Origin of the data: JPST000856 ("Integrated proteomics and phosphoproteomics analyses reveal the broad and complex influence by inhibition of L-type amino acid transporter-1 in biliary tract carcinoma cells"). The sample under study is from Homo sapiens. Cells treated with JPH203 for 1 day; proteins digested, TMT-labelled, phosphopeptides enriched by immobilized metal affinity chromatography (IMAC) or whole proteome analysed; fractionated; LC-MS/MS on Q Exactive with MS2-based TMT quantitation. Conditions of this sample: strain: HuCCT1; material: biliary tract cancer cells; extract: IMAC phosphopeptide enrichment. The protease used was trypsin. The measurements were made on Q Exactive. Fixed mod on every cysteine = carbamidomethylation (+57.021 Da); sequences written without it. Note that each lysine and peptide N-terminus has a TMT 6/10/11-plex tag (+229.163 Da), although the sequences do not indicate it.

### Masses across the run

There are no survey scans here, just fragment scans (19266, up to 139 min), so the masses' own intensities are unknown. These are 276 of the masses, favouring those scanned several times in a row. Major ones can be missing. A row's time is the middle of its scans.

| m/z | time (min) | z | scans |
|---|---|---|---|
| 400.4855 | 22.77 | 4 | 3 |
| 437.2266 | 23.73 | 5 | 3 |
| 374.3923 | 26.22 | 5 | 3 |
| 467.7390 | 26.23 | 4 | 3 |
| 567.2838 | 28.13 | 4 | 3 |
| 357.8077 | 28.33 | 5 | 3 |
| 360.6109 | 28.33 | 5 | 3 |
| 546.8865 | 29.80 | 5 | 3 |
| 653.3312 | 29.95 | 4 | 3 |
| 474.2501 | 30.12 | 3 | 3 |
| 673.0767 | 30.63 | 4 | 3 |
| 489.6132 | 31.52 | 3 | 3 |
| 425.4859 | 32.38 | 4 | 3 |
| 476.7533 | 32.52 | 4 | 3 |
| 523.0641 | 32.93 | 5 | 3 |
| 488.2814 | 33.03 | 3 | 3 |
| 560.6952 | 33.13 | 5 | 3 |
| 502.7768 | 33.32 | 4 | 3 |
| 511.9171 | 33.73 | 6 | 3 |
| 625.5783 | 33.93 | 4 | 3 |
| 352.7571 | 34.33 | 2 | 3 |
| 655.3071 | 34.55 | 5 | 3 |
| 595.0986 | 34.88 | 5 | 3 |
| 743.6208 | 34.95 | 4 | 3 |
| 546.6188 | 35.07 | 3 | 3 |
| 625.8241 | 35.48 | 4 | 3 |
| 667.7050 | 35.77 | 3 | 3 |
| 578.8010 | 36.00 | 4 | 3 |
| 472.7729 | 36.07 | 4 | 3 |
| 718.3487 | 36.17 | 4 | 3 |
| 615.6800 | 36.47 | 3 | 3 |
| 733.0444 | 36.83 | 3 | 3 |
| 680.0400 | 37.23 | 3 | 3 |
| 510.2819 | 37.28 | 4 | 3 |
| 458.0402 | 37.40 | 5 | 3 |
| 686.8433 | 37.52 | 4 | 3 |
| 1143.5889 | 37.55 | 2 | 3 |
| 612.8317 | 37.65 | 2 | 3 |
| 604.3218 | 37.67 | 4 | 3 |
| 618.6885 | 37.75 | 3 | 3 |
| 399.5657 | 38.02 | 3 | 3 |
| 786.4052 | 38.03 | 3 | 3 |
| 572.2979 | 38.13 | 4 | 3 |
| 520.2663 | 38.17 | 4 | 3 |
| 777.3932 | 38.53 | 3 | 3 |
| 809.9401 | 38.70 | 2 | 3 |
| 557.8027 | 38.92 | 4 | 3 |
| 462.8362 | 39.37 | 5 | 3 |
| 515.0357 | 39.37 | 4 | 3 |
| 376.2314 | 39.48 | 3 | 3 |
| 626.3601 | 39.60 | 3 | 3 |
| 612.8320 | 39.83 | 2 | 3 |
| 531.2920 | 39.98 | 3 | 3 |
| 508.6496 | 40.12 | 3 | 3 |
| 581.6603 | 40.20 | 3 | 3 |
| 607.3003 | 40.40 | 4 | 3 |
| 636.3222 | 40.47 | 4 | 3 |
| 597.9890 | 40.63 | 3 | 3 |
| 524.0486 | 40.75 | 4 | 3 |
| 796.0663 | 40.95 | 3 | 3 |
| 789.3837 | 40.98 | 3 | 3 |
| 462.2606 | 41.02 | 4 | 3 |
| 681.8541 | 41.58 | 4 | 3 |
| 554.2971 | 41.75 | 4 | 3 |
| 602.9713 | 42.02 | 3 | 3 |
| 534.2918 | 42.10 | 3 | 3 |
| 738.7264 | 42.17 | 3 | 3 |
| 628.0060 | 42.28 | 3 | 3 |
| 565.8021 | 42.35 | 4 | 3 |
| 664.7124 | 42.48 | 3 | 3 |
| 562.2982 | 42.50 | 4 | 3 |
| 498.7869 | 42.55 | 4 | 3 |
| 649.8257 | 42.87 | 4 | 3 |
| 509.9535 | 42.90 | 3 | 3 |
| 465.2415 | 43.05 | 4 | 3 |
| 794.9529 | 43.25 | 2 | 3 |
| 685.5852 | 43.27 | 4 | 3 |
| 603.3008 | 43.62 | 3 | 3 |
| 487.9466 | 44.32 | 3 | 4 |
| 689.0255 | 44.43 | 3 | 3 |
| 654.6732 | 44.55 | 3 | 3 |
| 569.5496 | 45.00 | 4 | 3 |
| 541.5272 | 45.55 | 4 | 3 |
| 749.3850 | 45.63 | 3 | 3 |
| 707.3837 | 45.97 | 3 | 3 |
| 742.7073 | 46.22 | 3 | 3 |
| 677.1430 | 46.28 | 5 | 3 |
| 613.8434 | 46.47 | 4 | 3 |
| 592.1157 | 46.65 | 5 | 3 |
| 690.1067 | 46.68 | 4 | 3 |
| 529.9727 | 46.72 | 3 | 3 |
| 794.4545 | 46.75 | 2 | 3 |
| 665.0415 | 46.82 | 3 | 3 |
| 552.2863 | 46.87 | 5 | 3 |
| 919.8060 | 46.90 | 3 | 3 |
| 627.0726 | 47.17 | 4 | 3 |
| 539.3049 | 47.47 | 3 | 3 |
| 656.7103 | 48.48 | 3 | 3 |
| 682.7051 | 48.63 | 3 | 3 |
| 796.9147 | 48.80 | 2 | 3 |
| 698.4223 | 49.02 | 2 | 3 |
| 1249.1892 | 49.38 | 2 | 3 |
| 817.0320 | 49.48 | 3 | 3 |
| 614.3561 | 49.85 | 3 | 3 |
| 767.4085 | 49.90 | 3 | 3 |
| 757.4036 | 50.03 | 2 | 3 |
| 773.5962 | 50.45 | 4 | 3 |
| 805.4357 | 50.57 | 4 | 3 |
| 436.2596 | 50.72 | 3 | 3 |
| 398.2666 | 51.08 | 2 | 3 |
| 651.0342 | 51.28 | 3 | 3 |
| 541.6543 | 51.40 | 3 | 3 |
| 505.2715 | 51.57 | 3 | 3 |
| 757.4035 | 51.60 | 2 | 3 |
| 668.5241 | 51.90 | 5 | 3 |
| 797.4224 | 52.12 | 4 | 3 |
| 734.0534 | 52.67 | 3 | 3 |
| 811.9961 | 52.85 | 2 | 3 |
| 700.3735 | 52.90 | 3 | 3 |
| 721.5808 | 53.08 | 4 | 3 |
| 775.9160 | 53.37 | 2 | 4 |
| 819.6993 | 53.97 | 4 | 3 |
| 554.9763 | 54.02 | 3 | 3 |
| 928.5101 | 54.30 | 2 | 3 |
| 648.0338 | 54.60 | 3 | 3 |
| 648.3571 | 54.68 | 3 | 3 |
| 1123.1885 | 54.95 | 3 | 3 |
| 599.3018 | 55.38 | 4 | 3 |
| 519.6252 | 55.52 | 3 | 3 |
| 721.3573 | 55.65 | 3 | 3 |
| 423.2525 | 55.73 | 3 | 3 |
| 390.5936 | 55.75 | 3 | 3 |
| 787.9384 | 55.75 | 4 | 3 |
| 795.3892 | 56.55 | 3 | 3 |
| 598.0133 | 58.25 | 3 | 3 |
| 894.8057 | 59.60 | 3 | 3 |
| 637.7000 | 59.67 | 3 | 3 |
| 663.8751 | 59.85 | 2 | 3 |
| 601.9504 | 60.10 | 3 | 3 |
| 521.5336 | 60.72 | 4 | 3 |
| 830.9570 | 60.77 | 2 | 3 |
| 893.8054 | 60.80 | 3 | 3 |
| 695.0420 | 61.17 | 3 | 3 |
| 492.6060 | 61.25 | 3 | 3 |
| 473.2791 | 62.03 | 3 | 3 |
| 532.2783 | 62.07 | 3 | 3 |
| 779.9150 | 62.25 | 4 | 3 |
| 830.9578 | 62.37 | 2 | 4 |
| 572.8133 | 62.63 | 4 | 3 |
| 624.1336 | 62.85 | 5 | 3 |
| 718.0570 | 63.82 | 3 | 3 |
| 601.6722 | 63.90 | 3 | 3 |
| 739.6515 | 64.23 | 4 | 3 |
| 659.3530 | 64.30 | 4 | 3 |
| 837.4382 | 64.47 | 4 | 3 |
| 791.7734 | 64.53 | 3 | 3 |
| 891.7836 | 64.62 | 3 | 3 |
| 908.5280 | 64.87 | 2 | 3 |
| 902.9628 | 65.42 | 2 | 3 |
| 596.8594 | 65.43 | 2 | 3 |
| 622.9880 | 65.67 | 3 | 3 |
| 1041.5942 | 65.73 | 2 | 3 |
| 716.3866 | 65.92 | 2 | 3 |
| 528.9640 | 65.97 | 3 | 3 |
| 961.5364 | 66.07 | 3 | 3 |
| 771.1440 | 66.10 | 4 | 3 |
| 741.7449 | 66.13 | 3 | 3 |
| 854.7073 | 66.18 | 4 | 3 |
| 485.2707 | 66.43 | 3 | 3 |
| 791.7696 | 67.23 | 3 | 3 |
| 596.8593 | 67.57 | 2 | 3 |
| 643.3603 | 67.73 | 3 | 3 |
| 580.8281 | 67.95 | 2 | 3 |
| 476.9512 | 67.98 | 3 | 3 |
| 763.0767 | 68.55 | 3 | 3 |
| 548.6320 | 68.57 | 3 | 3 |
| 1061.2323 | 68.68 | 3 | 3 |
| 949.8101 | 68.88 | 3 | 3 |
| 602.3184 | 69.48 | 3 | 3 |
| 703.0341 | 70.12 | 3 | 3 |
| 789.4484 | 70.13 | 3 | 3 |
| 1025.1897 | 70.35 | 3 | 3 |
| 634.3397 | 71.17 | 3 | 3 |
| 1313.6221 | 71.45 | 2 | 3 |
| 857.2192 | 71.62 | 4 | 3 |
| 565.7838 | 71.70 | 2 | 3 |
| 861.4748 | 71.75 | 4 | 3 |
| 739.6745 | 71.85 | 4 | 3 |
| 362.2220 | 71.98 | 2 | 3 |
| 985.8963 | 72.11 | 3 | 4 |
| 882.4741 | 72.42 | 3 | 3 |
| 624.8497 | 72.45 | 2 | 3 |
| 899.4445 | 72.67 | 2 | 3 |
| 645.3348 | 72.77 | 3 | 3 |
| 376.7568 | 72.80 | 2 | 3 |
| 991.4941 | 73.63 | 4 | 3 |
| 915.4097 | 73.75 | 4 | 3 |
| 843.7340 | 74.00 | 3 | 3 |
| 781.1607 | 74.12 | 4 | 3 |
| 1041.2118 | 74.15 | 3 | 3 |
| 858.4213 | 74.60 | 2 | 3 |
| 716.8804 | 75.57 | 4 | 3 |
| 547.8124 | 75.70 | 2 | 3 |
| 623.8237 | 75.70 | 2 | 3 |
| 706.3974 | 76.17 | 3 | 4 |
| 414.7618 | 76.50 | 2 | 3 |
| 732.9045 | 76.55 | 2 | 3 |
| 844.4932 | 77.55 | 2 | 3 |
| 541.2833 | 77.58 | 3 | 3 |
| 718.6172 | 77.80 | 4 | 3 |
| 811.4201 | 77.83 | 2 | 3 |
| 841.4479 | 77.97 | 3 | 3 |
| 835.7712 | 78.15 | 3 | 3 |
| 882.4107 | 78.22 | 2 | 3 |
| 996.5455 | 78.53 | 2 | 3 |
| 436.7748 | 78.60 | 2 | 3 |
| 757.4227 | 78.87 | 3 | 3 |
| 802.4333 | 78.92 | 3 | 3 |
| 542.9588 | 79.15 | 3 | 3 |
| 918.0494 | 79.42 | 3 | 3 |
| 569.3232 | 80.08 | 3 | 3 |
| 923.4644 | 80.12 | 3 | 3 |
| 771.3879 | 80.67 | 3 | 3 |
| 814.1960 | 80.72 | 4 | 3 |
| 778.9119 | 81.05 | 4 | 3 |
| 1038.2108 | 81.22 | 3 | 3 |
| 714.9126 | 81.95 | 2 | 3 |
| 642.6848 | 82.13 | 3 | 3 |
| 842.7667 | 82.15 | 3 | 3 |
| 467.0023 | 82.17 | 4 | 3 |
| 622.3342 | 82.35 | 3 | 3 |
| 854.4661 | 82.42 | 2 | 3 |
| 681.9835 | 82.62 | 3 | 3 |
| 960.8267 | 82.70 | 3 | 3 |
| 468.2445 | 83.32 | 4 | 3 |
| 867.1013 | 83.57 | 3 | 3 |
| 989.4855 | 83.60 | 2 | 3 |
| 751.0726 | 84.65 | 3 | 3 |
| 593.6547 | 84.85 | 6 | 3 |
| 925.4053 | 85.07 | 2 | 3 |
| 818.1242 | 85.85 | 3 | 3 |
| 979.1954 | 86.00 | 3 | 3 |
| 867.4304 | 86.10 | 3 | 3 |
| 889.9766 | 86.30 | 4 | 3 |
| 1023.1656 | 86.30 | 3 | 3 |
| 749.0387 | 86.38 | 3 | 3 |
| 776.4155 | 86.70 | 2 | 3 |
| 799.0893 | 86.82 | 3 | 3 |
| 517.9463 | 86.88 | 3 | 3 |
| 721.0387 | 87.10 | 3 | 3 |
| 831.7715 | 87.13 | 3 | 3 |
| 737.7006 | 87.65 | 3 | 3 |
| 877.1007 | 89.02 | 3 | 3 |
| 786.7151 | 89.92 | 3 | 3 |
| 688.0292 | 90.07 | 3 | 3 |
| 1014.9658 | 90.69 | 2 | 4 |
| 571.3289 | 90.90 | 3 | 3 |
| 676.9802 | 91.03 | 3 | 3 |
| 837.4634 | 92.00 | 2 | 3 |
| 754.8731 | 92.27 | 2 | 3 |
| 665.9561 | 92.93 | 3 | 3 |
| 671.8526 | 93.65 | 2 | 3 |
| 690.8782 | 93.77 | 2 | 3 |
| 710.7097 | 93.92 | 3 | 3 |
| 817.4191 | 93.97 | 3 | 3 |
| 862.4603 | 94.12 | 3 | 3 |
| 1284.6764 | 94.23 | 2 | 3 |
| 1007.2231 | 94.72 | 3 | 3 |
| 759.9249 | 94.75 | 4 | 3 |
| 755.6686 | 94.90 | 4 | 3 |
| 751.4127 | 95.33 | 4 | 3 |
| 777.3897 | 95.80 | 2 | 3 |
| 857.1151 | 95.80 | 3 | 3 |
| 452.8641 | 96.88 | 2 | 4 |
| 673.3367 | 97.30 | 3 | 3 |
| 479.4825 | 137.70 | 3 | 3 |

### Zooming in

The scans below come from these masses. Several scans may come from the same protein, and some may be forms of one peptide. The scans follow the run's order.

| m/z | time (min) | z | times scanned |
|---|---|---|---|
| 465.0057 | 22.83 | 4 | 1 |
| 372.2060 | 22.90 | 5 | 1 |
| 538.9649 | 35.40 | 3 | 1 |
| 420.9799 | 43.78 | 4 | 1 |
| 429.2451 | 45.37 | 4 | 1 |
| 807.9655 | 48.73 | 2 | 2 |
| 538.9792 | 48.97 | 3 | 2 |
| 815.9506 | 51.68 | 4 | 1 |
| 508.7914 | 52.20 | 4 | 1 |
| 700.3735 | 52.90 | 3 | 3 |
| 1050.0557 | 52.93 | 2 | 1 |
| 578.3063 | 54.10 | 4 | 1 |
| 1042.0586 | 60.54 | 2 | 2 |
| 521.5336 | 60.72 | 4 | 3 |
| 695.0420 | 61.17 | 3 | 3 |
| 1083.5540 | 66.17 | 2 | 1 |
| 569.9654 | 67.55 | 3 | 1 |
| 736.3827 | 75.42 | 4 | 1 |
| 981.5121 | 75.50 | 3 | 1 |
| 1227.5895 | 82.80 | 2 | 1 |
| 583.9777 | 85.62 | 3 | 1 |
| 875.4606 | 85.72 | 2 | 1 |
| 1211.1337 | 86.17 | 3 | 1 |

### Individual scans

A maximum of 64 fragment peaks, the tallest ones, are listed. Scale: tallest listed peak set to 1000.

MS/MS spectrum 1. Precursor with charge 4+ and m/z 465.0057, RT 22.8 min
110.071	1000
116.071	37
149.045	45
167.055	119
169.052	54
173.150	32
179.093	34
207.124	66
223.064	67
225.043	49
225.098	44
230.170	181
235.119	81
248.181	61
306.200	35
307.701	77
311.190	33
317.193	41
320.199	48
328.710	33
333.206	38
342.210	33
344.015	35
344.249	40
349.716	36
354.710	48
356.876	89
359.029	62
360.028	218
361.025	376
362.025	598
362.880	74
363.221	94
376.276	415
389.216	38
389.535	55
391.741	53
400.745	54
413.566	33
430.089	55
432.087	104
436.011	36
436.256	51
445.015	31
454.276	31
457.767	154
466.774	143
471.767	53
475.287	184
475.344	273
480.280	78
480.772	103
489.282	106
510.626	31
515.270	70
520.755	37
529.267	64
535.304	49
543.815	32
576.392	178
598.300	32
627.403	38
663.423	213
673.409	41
Interpreted peaks: y1 +K 376.276; y2 +V 475.344; y3 +T 576.392; y4 +S 663.423; y5^2 +H 400.745; b3^2 +RNR 328.710; b6^2 +S[Phospho]PH 529.267; y5-H2O^2 391.741; b3-NH3^2 320.199; b4-H3PO4^2 363.221; b6-H3PO4^2 480.280; b6-NH3^2 520.755; H immonium 110.071; intact tag 230.170
Plausible peptides:
- RNRS[Phospho]PHHSTVK (0.99)
Protein: Smad nuclear-interacting protein 1 (SNIP1, Q8TAD8)

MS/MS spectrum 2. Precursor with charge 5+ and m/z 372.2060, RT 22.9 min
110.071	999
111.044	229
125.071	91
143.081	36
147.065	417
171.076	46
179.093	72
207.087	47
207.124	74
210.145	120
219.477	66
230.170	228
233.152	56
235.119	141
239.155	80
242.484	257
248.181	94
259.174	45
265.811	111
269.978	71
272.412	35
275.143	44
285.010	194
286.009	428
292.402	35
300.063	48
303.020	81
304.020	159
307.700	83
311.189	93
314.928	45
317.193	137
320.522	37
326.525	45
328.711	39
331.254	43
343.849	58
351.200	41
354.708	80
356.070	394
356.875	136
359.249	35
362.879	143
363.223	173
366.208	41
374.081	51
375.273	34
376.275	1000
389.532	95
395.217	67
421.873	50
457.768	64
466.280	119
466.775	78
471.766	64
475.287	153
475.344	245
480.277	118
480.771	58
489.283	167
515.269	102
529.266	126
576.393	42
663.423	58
The same neutral mass as scan 1, at another charge and at about the same time. Recurring here: that scan's b3^2, b6^2, y1, y2, y3 and y4.
Interpreted peaks: y1 +K 376.275; y2 +V 475.344; y3 +T 576.393; y4 +S 663.423; b3^2 +RNR 328.711; b3^3 219.477; b4^3 +S[Phospho] 275.143; b6^2 +PH 529.266; y1-NH3 359.249; b4-H3PO4^2 363.223; b6-H3PO4^2 480.277; H immonium 110.071; intact tag 230.170
Plausible peptides:
- RNRS[Phospho]PHHSTVK (0.99)
Protein: Smad nuclear-interacting protein 1 (SNIP1, Q8TAD8)

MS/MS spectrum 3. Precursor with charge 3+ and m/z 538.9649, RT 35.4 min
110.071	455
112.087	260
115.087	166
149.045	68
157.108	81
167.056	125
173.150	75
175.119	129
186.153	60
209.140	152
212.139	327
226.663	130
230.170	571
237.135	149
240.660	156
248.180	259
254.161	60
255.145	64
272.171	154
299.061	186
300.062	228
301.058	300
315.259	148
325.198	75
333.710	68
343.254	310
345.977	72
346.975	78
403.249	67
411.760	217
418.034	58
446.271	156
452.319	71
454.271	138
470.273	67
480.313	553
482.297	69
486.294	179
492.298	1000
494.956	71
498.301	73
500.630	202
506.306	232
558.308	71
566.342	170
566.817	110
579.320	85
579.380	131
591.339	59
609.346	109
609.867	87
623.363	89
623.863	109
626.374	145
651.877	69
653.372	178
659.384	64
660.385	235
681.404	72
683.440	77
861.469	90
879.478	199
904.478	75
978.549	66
Interpreted peaks: y1 +R 175.119; y2 +P 272.171; y5 +PTR 626.374; b1 +I 343.254; b2 +H 480.313; b2^2 240.660; b3 +V 579.380; b4^2 +S 333.710; b5^2 +R 411.760; y1-H2O 157.108; y2-H2O 254.161; y2-NH3 255.145; y5-NH3 609.346; b5-NH3^2 403.249; b6-H3PO4^2 446.271; a1 315.259; a2 452.319; prec-H3PO4^3 506.306; H immonium 110.071; R-NH3 immonium 112.087; intact tag 230.170
Plausible peptides:
- IHVSRS[Phospho]PTRPR (0.99)
Protein: Zinc finger protein 672 (ZNF672, Q499Z4)

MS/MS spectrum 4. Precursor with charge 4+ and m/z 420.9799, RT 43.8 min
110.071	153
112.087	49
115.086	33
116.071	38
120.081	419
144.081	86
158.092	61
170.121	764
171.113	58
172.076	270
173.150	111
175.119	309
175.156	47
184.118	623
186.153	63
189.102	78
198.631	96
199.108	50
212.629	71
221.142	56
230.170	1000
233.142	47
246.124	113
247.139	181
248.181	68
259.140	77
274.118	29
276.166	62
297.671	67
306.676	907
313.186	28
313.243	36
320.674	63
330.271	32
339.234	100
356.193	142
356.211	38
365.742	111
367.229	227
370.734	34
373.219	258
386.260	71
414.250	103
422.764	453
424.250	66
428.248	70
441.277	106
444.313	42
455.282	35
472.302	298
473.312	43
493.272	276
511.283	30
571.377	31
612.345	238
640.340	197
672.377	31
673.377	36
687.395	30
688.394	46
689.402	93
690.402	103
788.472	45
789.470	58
Interpreted peaks: y1 +R 175.119; y2 +T 276.166; y3 +P 373.219; y4^2 +K 365.742; y5^2 +N 422.764; y6^2 +V 472.302; b1 +H 367.229; b1^2 184.118; b2 +G 424.250; b2^2 212.629; y1-NH3 158.092; y2-NH3 259.140; y3-NH3 356.193; y5-NH3^2 414.250; b3-H3PO4 493.272; b3-H3PO4^2 247.139; b4-H3PO4 640.340; b4-H3PO4^2 320.674; a1 339.234; internal PT-CO 171.113; internal PT 199.108; internal VNK 571.377; H immonium 110.071; R-NH3 immonium 112.087; F immonium 120.081; intact tag 230.170
Plausible peptides:
- HGS[Phospho]FVNKPTR (0.99)
Protein: SHC-transforming protein 1 (SHC1, P29353)

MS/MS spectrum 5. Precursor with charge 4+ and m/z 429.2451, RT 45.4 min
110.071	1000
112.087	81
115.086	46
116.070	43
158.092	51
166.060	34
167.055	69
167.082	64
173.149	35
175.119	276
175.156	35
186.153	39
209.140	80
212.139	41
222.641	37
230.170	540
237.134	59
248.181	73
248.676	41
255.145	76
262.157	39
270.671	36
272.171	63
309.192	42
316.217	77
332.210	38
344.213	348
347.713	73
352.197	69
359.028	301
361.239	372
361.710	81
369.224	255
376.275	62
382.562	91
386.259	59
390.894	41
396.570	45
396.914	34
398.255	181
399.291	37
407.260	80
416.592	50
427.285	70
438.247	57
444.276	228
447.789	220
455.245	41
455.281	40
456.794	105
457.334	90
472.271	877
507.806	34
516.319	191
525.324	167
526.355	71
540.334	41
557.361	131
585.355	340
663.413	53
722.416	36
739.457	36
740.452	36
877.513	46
Interpreted peaks: y1 +R 175.119; y2 +P 272.171; y3 +P 369.224; b1 +N 344.213; b2 +Q 472.271; b3 +I 585.355; b4 +H 722.416; b4^2 361.710; y1-NH3 158.092; y2-NH3 255.145; y3-NH3 352.197; y4-H3PO4 438.247; y5-H3PO4^2 398.255; y6-H3PO4^2 447.789; y7-H3PO4^2 516.319; b2-NH3 455.245; a1 316.217; a2 444.276; a3 557.361; internal HV-CO 209.140; internal HV 237.134; internal VK 457.334; H immonium 110.071; R-NH3 immonium 112.087; intact tag 230.170
Plausible peptides:
- NQIHVKS[Phospho]PPR (0.99)
Protein: COP9 signalosome complex subunit 1 (GPS1, Q13098)

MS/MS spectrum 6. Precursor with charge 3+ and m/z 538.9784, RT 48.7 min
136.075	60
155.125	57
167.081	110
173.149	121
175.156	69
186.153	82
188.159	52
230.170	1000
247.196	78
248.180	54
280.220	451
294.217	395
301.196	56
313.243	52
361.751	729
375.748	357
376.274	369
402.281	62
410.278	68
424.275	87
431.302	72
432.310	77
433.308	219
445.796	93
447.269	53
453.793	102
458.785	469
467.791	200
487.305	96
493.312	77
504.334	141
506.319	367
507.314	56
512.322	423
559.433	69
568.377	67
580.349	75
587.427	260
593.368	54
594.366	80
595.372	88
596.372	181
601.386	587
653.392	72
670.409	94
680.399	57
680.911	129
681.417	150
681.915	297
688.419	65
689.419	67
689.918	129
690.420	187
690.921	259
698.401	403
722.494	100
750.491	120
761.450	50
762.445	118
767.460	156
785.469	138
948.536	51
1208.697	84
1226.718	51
Interpreted peaks: y1 +K 376.274; y2 +Q 504.334; y3 +P 601.386; y3^2 301.196; b1 +K 587.427; b1^2 294.217; b2 +Y 750.491; b2^2 375.748; b3^2 +P 424.275; y2-NH3 487.305; y4-H3PO4 670.409; y5-H3PO4 767.460; b4-H3PO4^2 458.785; b5-H3PO4^2 507.314; a1 559.433; a2 722.494; prec-H3PO4^3 506.319; Y immonium 136.075; intact tag 230.170
Plausible peptides:
- KYPS[Phospho]PQK (0.99)
Protein: RNA-binding protein 27 (RBM27, Q9P2N5)

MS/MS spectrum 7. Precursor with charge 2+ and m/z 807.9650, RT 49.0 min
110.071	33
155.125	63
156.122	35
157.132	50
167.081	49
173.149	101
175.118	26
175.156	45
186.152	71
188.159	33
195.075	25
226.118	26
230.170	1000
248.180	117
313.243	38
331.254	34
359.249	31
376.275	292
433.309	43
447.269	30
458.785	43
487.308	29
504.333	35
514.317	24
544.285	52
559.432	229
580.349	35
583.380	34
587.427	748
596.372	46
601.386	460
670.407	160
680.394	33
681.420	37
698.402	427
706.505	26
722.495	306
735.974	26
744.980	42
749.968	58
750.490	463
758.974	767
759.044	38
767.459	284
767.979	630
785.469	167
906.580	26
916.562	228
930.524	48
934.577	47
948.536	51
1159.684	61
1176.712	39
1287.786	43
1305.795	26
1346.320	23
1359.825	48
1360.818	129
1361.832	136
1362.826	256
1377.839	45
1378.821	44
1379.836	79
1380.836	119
Same neutral mass as scan 6, at another charge and at about the same time. The peaks in common include scan 6's b1, b2, y1, y2 and y3.
Interpreted peaks: y1 +K 376.275; y2 +Q 504.333; y3 +P 601.386; b1 +K 587.427; b2 +Y 750.490; y1-NH3 359.249; y2-NH3 487.308; y3-H2O 583.380; y4-H3PO4 670.407; y5-H3PO4 767.459; y6-H3PO4 930.524; b4-H3PO4 916.562; b4-H3PO4^2 458.785; a1 559.432; a2 722.495; prec-H3PO4^2 758.974; internal PQ 226.118; intact tag 230.170
Plausible peptides:
- KYPS[Phospho]PQK (0.99)
Protein: RNA-binding protein 27 (RBM27, Q9P2N5)

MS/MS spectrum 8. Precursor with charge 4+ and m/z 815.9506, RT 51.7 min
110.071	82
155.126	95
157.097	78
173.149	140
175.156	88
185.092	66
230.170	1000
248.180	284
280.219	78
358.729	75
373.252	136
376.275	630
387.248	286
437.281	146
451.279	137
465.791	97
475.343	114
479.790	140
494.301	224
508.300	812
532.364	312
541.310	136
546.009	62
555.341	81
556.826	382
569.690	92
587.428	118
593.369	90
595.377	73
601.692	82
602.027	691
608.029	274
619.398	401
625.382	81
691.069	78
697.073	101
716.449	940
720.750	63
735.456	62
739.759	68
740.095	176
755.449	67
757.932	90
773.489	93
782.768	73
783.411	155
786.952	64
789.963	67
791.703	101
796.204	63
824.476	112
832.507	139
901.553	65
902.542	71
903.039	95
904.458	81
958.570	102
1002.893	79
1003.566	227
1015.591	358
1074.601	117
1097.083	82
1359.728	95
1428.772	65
Interpreted peaks: y1 +K 376.275; y2 +V 475.343; y3 +G 532.364; y4 +S 619.398; y5 +P 716.449; y5^2 358.729; y8 +GET 1003.566; y9 +A 1074.601; y12 +PST 1359.728; b1 +K 587.428; b3 +GE 773.489; b3^2 387.248; b4 +Q 901.553; b4^2 451.279; b5 +G 958.570; b5^2 479.790; b6 +G 1015.591; b6^2 508.300; b7^2 +P 556.826; b10^2 +PPK 832.507; b10^3 555.341; b12-H3PO4^2 902.542; internal GV 157.097; internal PS 185.092; intact tag 230.170; b12-H3PO4^2 isotope 903.039
Plausible peptides:
- KGEQGGPPPKAS[Phospho]PSTAGETPSGVK (0.98)
Protein: Translation initiation factor eIF2B subunit delta (EIF2B4, Q9UI10)

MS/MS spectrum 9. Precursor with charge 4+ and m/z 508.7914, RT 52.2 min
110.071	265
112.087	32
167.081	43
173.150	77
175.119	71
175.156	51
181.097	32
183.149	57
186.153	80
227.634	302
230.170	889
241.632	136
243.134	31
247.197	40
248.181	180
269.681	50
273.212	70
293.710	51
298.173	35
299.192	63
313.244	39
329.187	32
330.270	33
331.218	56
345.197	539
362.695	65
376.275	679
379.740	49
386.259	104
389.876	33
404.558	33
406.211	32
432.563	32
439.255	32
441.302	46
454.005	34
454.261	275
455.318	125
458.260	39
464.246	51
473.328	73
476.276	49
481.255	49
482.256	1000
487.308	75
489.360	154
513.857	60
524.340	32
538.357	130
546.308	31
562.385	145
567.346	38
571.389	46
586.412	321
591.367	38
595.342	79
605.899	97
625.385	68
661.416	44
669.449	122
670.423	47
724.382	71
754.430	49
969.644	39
Interpreted peaks: y1 +K 376.275; y2 +I 489.360; y3 +P 586.412; y3^2 293.710; b1 +D 345.197; b2 +H 482.256; b2^2 241.632; b3 +I 595.342; b3^2 298.173; b4 +E 724.382; b4^2 362.695; b5^2 +S 406.211; y4-H3PO4 669.449; y5-H3PO4^2 513.857; y6-H3PO4^2 562.385; y7-H3PO4^2 605.899; y8-H3PO4^2 670.423; b2-H2O 464.246; a2 454.261; a3 567.346; internal IE 243.134; internal PK 455.318; H immonium 110.071; intact tag 230.170
Plausible peptides:
- DHIESPKT[Phospho]PIK (0.98)
Protein: Calmodulin-regulated spectrin-associated protein 2 (CAMSAP2, Q08AD1)

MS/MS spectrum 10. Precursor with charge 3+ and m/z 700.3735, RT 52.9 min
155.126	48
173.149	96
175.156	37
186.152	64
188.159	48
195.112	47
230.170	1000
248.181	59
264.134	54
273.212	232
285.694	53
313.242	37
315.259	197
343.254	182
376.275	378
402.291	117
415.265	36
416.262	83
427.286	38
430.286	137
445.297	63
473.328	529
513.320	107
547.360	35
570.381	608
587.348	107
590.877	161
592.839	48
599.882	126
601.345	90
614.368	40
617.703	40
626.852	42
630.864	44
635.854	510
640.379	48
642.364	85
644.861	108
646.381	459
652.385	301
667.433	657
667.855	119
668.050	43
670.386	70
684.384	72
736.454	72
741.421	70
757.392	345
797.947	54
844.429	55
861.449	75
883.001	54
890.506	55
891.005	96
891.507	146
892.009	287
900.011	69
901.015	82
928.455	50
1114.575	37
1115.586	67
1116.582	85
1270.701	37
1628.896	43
Interpreted peaks: y1 +K 376.275; y2 +P 473.328; y3 +P 570.381; y3^2 285.694; y4 +P 667.433; b1 +L 343.254; b2 +S 430.286; y5-H3PO4 736.454; y6-H3PO4^2 547.360; y6-H2O^2 587.348; y7-H3PO4^2 590.877; y7-H2O^2 630.864; b3-CH4SO 513.320; b4-CH4SO 642.364; b5-CH4SO 757.392; b6-CH4SO 844.429; b8-H3PO4^2 667.855; a1 315.259; a2 402.291; intact tag 230.170
Plausible peptides:
- LSM[Oxidation]EDSKS[Phospho]PPPK (0.98)
Protein: Regulation of nuclear pre-mRNA domain-containing protein 1B (RPRD1B, Q9NQG5)

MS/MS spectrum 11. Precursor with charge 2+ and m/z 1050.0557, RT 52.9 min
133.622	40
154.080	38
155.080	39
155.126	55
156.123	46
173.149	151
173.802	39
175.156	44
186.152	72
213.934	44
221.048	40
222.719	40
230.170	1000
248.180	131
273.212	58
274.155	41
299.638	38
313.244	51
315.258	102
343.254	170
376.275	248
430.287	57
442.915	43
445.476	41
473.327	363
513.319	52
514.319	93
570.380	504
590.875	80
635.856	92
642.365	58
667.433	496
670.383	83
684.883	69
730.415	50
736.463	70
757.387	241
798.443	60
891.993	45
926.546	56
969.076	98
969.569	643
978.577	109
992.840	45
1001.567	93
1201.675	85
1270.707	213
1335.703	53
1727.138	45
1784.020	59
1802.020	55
The same neutral mass as scan 10, in a different charge state and at about the same time. Shared peaks include scan 10's b1, b2, y1, y2, y3 and y4.
Interpreted peaks: y1 +K 376.275; y2 +P 473.327; y3 +P 570.380; y4 +P 667.433; b1 +L 343.254; b2 +S 430.287; y7-H3PO4^2 590.875; b4-CH4SO 642.365; b5-CH4SO 757.387; b7-CH4SO 1201.675; a1 315.258; intact tag 230.170
Plausible peptides:
- LSM[Oxidation]EDSKS[Phospho]PPPK (0.85)
- LSM[Oxidation]EDS[Phospho]KSPPPK (0.15)
Localization is not certain.
Protein: Regulation of nuclear pre-mRNA domain-containing protein 1B (RPRD1B, Q9NQG5)

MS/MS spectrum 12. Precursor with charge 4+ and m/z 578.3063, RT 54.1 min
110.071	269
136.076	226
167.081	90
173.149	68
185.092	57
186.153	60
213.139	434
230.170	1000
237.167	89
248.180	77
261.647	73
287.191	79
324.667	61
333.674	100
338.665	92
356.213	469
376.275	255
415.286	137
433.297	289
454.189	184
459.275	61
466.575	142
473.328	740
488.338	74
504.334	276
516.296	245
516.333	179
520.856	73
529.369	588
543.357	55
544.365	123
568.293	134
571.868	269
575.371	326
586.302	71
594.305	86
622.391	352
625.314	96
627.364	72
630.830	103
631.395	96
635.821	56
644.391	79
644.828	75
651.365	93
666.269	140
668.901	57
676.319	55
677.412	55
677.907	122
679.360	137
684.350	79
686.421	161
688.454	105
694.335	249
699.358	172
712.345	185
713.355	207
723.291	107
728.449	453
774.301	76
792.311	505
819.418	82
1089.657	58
Interpreted peaks: y1 +K 376.275; y2 +G 433.297; y3 +A 504.334; y4 +A 575.371; y5 +L 688.454; b3 +AGT 459.275; b4 +G 516.296; b5 +Y 679.360; y2-H2O 415.286; b7-H3PO4 819.418; b10-H3PO4^2 594.305; b11-H3PO4^2 644.828; b12-H3PO4^2 713.355; a5 651.365; H immonium 110.071; Y immonium 136.076; intact tag 230.170
Plausible peptides:
- AGTGYAS[Phospho]PDRTHVLAAGK (0.98)
Protein: WD repeat-containing protein 62 (WDR62, O43379)

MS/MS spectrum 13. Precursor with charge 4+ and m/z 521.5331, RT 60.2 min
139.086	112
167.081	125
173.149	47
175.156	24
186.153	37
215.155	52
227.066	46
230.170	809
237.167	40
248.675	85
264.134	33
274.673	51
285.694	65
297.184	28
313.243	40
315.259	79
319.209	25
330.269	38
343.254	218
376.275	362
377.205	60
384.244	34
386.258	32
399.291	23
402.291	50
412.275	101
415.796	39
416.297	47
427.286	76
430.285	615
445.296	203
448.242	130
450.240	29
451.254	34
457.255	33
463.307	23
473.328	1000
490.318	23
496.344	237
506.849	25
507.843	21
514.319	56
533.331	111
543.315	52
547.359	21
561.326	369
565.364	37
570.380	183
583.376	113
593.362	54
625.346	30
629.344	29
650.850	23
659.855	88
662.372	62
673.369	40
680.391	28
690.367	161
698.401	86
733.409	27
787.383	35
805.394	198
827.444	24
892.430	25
Compared with scan 11, the neutral mass is about 15.99 Da lighter. The peaks in common include that scan's b1, b2, y1, y2 and y3.
Interpreted peaks: y1 +K 376.275; y2 +P 473.328; y2^2 237.167; y3 +P 570.380; y3^2 285.694; b1 +L 343.254; b2 +S 430.285; b3 +M 561.326; b4 +E 690.367; b5 +D 805.394; b6 +S 892.430; b7^2 +K 625.346; y6-H3PO4^2 547.359; b2-H2O 412.275; b3-H2O 543.315; b5-H2O 787.383; b8-H3PO4^2 659.855; a1 315.259; a2 402.291; a3 533.331; a4 662.372; internal SK-H2O 427.286; internal SK 445.296; intact tag 230.170
Plausible peptides:
- LSMEDSKS[Phospho]PPPK (0.99)
Protein: Regulation of nuclear pre-mRNA domain-containing protein 1B (RPRD1B, Q9NQG5)

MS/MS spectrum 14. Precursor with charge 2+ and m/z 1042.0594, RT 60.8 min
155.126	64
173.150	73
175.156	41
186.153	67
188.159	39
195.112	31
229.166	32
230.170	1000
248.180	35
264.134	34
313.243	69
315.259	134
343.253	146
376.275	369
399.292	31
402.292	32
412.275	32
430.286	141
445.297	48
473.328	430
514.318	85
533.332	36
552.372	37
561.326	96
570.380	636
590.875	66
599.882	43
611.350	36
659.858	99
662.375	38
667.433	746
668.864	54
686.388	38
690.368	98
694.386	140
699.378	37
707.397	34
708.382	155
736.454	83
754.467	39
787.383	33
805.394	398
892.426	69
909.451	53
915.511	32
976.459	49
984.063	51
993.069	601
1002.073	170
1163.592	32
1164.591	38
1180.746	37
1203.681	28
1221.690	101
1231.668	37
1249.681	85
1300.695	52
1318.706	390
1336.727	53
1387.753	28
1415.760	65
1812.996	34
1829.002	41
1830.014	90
The same neutral mass as scan 13, in a different charge state. The peaks in common include that scan's b2, b3, b4, b5, b6, y1, y2 and y3.
Interpreted peaks: y1 +K 376.275; y2 +P 473.328; y3 +P 570.380; y4 +P 667.433; b1 +L 343.253; b2 +S 430.286; b3 +M 561.326; b4 +E 690.368; b5 +D 805.394; b6 +S 892.426; b7 +K 1249.681; y3-H2O 552.372; y5-H3PO4 736.454; y7-H3PO4 1180.746; y7-H3PO4^2 590.875; b2-H2O 412.275; b5-H2O 787.383; b7-H2O 1231.668; b8-H3PO4 1318.706; b8-H3PO4^2 659.858; b9-H3PO4 1415.760; b9-H3PO4^2 708.382; a1 315.259; a2 402.292; a3 533.332; a4 662.375; a7 1221.690; prec-H3PO4^2 993.069; internal PP 195.112; internal SK 445.297; intact tag 230.170
Plausible peptides:
- LSMEDSKS[Phospho]PPPK (0.99)
Protein: Regulation of nuclear pre-mRNA domain-containing protein 1B (RPRD1B, Q9NQG5)

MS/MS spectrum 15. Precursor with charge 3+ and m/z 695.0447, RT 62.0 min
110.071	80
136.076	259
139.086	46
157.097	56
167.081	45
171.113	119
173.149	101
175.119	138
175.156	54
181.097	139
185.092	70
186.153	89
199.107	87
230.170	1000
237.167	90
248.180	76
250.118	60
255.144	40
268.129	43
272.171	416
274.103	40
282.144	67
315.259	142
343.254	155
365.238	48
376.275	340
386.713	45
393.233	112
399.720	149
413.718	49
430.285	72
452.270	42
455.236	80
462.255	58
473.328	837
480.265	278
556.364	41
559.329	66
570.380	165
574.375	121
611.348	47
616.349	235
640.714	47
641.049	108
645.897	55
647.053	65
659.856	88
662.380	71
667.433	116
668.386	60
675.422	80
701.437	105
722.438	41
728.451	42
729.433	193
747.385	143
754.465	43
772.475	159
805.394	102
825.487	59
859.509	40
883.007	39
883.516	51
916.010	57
The same neutral mass as scan 14, at another charge. A modification may sit on another residue here, which would move the fragments between the two sites. Shared peaks include that scan's b1, b2, b5, y1, y2, y3 and y4.
Interpreted peaks: y1 +K 376.275; y2 +P 473.328; y2^2 237.167; y3 +P 570.380; y4 +P 667.433; y5 +S 754.465; y6^2 +K 556.364; b1 +L 343.254; b2 +S 430.285; b5 +MED 805.394; b8-H3PO4^2 659.856; a1 315.259; prec-H3PO4^3 662.380; internal SPP 282.144; intact tag 230.170
Plausible peptides:
- LSMEDS[Phospho]KSPPPK (0.98)
Protein: Regulation of nuclear pre-mRNA domain-containing protein 1B (RPRD1B, Q9NQG5)

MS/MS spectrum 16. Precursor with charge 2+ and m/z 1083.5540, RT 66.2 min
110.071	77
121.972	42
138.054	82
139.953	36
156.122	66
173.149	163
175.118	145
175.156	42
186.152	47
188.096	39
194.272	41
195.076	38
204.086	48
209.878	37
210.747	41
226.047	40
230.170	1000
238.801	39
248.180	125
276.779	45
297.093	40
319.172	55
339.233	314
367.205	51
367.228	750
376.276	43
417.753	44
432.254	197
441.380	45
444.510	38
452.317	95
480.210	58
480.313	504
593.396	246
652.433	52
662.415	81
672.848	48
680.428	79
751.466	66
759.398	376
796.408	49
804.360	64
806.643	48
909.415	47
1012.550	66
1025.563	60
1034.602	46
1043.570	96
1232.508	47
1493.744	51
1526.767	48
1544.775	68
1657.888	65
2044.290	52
Interpreted peaks: y1 +R 175.118; y3 +GS 319.172; y4 +L 432.254; y7 +PTE 759.398; b1 +H 367.228; b2 +I 480.313; b3 +I 593.396; b4 +S 680.428; b5 +A 751.466; b4-H2O 662.415; a1 339.233; a2 452.317; a4 652.433; H immonium 110.071; intact tag 230.170
Plausible peptides:
- HIISATSLSTS[Phospho]PTELGSR (0.45)
- HIISAT[Phospho]SLSTSPTELGSR (0.30)
- HIISATS[Phospho]LSTSPTELGSR (0.10)
- HIISATSLS[Phospho]TSPTELGSR (0.05)
Localization is not certain.
Protein: Protein PRRC2B (PRRC2B, Q5JSZ5)

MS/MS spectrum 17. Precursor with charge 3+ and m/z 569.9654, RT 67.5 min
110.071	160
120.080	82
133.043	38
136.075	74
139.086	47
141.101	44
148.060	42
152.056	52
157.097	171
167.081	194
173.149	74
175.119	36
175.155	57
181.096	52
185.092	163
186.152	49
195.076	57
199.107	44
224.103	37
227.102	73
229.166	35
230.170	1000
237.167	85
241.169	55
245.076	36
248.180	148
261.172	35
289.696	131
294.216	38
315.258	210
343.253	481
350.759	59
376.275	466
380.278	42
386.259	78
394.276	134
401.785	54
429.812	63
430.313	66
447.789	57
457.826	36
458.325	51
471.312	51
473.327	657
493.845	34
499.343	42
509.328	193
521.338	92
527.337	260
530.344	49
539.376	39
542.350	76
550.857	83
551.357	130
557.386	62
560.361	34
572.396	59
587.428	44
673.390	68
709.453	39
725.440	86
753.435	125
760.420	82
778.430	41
Interpreted peaks: y1 +K 376.275; y2 +P 473.327; y2^2 237.167; b1 +L 343.253; b3 +PS 527.337; b5 +PE 753.435; y3-H3PO4 542.350; y4-H3PO4 673.390; y5-H3PO4 760.420; b3-H2O 509.328; a1 315.258; a3 499.343; a5 725.440; intact tag 230.170
Plausible peptides:
- LPSPEPSMS[Phospho]PK (0.75)
- LPSPEPS[Phospho]MSPK (0.25)
Localization is not certain.
Protein: Centriolar coiled-coil protein of 110 kDa (CCP110, O43303)

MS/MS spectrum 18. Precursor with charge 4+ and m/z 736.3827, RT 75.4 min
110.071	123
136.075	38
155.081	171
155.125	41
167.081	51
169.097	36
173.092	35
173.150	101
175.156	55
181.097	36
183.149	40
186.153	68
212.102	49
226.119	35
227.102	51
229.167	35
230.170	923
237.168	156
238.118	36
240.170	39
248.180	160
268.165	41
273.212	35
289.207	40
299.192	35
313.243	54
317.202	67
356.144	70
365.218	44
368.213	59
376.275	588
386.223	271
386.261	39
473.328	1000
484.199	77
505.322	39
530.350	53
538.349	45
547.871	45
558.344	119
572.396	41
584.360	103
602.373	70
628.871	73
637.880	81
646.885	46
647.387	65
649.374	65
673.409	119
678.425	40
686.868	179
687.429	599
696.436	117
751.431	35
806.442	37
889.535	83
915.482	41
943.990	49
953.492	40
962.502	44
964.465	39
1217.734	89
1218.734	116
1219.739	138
Interpreted peaks: y1 +K 376.275; y2 +P 473.328; y2^2 237.168; y3 +E 602.373; y4 +A 673.409; b1 +S 317.202; b2 +S[Phospho] 484.199; b8^2 686.868; y3-H2O 584.360; b2-H3PO4 386.223; b8-H3PO4^2 637.880; b13-H2O^2 964.465; a1 289.207; internal GPG 212.102; internal PGL 268.165; internal PEE 356.144; internal TLK 572.396; internal PYGTLK 889.535; Y immonium 136.075; intact tag 230.170
Plausible peptides:
- SS[Phospho]PYGTLKPEEMSGPGLAEPK (0.85)
Protein: Protein PRRC2B (PRRC2B, Q5JSZ5)

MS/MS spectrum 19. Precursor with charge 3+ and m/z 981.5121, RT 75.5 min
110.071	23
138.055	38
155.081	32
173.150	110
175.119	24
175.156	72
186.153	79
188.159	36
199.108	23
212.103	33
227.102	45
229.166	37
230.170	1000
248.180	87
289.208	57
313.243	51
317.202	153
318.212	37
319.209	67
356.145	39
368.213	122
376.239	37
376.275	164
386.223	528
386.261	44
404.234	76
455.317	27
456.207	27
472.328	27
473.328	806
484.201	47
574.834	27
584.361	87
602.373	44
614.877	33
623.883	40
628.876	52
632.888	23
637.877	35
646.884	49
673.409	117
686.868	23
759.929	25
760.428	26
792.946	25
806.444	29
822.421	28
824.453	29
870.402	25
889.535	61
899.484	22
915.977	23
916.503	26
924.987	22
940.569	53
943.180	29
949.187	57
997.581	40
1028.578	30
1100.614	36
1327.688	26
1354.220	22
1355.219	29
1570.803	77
Same neutral mass as scan 18, at another charge and at about the same time. A modification may sit on another residue here, which would move the fragments between the two sites. The peaks in common include scan 18's b1, y1, y2, y3 and y4.
Interpreted peaks: y1 +K 376.275; y2 +P 473.328; y3 +E 602.373; y4 +A 673.409; y7 +PGL 940.569; y8 +G 997.581; b1 +S 317.202; b2 +S 404.234; b6 822.421; b8^2 +LK 646.884; b10^2 +PE 759.929; b11^2 +E 824.453; y2-H2O 455.317; y3-H2O 584.361; b2-H2O 386.223; b8-H2O^2 637.877; a1 289.208; a2 376.239; internal GP 155.081; internal PE-CO 199.108; internal GPG 212.103; internal PE 227.102; internal PEE 356.145; internal PYGTLK 889.535; intact tag 230.170; b10^2 isotope 760.428
Plausible peptides:
- SSPYGTLKPEEMS[Phospho]GPGLAEPK (0.90)
Protein: Protein PRRC2B (PRRC2B, Q5JSZ5)

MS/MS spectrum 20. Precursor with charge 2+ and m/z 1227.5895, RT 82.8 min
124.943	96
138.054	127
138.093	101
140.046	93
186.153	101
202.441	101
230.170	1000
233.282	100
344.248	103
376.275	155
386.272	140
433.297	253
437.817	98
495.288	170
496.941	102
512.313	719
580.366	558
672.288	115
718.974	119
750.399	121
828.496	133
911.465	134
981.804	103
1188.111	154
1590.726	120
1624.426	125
Interpreted peaks: y1 +K 376.275; y2 +G 433.297; y3 +F 580.366; y6 +TDD 911.465; b1 +R 386.272; b3-H3PO4 512.313; intact tag 230.170
Plausible peptides:
- RGS[Phospho]PSAAFTFPDTDDFGK (0.75)
- RGSPS[Phospho]AAFTFPDTDDFGK (0.05)
- RGSPSAAFT[Phospho]FPDTDDFGK (0.05)
Localization is not certain.
Protein: Tetratricopeptide repeat protein 7A (TTC7A, Q9ULT0)

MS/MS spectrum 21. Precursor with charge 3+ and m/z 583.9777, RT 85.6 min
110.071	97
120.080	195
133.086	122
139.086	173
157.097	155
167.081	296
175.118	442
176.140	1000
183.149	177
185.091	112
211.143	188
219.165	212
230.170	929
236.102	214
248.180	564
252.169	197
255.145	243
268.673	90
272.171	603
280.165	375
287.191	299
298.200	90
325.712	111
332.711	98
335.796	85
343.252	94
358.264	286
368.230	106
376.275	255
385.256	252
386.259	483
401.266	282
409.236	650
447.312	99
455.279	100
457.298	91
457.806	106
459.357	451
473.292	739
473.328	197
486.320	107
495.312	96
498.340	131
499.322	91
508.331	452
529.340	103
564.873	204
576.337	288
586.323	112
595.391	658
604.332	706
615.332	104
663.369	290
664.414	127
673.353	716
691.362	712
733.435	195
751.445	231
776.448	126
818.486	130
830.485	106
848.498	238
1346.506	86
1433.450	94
Interpreted peaks: y1 +R 175.118; y2 +P 272.171; y3 +L 385.256; y4 +L 498.340; y5 +P 595.391; y5^2 298.200; b1 +G 287.191; b2 +V 386.259; b3 +S 473.292; b4 +M 604.332; b5 +S 691.362; y2-NH3 255.145; y3-NH3 368.230; y6-H3PO4 664.414; y6-H3PO4^2 332.711; y7-H3PO4 751.445; y8-H3PO4 848.498; b3-H2O 455.279; b4-H2O 586.323; b5-H2O 673.353; a2 358.264; a4 576.337; a5 663.369; internal PS-CO 157.097; internal PS-H2O 167.081; internal LP-CO 183.149; internal PS 185.091; internal LP 211.143; intact tag 230.170
Plausible peptides:
- GVSMSLPSS[Phospho]PLLPR (0.95)
Protein: Protein TANC1 (TANC1, Q9C0D5)

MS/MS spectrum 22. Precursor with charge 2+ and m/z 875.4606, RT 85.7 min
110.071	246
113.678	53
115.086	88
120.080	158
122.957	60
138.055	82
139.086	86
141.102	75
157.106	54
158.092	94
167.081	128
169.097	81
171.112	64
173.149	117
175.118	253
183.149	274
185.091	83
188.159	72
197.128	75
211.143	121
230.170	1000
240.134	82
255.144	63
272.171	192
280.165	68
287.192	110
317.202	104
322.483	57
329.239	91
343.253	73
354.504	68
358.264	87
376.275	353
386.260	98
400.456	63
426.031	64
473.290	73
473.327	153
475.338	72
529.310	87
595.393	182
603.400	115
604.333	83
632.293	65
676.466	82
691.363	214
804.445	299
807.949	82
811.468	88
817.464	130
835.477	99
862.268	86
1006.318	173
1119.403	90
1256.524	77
Same neutral mass as scan 21, in a different charge state and at about the same time. The peaks in common include scan 21's b1, b2, b3, b4, b5, y1, y2 and y5.
Interpreted peaks: y1 +R 175.118; y2 +P 272.171; y5 +PLL 595.393; b1 +G 287.192; b2 +V 386.260; b3 +S 473.290; b4 +M 604.333; b5 +S 691.363; b6 +L 804.445; y1-H2O 157.106; y1-NH3 158.092; y2-NH3 255.144; a2 358.264; intact tag 230.170
Plausible peptides:
- GVSMSLPSS[Phospho]PLLPR (0.80)
- GVSMSLPS[Phospho]SPLLPR (0.15)
Localization is not certain.
Protein: Protein TANC1 (TANC1, Q9C0D5)

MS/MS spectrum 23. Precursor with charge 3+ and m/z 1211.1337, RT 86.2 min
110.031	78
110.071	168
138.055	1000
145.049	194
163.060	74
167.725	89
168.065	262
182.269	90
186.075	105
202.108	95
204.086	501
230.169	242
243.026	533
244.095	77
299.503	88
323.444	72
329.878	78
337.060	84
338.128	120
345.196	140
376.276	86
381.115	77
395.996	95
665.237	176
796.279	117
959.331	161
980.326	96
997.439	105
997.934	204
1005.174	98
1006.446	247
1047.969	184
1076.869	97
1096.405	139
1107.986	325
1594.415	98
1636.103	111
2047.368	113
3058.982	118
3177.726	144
Interpreted peaks: nothing assigned
Plausible peptides: unknown

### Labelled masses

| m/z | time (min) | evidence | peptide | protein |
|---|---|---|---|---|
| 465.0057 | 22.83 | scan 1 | RNRS[Phospho]PHHSTVK | SNIP1 |
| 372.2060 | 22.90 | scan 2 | RNRS[Phospho]PHHSTVK | SNIP1 |
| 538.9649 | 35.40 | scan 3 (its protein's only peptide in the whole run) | IHVSRS[Phospho]PTRPR | ZNF672 (rests on one peptide) |
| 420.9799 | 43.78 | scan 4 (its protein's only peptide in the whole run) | HGS[Phospho]FVNKPTR | SHC1 (rests on one peptide) |
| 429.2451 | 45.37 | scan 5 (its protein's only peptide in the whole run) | NQIHVKS[Phospho]PPR | GPS1 (rests on one peptide) |
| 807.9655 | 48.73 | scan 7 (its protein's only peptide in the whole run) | KYPS[Phospho]PQK | RBM27 (rests on one peptide) |
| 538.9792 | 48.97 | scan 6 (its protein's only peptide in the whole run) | KYPS[Phospho]PQK | RBM27 (rests on one peptide) |
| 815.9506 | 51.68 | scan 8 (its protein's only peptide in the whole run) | KGEQGGPPPKAS[Phospho]PSTAGETPSGVK | EIF2B4 (rests on one peptide) |
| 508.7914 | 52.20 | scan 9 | DHIESPKT[Phospho]PIK | CAMSAP2 |
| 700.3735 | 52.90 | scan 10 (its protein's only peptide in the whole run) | LSM[Oxidation]EDSKS[Phospho]PPPK | RPRD1B (rests on one peptide) |
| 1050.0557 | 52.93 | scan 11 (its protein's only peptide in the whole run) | LSM[Oxidation]EDSKS[Phospho]PPPK (site uncertain) | RPRD1B (rests on one peptide) |
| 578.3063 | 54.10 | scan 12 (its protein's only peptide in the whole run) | AGTGYAS[Phospho]PDRTHVLAAGK | WDR62 (rests on one peptide) |
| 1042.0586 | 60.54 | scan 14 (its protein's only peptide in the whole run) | LSMEDSKS[Phospho]PPPK | RPRD1B (rests on one peptide) |
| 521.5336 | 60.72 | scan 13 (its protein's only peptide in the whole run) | LSMEDSKS[Phospho]PPPK | RPRD1B (rests on one peptide) |
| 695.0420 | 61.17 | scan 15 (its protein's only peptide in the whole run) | LSMEDS[Phospho]KSPPPK | RPRD1B (rests on one peptide) |
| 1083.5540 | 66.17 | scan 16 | HIISATSLSTS[Phospho]PTELGSR (site uncertain) | PRRC2B |
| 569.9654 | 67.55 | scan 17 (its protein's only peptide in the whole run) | LPSPEPSMS[Phospho]PK (site uncertain) | CCP110 (rests on one peptide) |
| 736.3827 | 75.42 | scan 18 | SS[Phospho]PYGTLKPEEMSGPGLAEPK | PRRC2B |
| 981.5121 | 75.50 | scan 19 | SSPYGTLKPEEMS[Phospho]GPGLAEPK | PRRC2B |
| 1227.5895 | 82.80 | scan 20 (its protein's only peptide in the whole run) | RGS[Phospho]PSAAFTFPDTDDFGK (site uncertain) | TTC7A (rests on one peptide) |
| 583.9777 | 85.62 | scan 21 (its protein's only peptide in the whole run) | GVSMSLPSS[Phospho]PLLPR | TANC1 (rests on one peptide) |
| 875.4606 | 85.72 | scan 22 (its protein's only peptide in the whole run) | GVSMSLPSS[Phospho]PLLPR (site uncertain) | TANC1 (rests on one peptide) |
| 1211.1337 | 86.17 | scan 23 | unknown | - |

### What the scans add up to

- Scans 16, 18 and 19: 2 peptides of Protein PRRC2B (PRRC2B, Q5JSZ5). These scans cover residues 216-233 and 1690-1710 of its 2229 residues.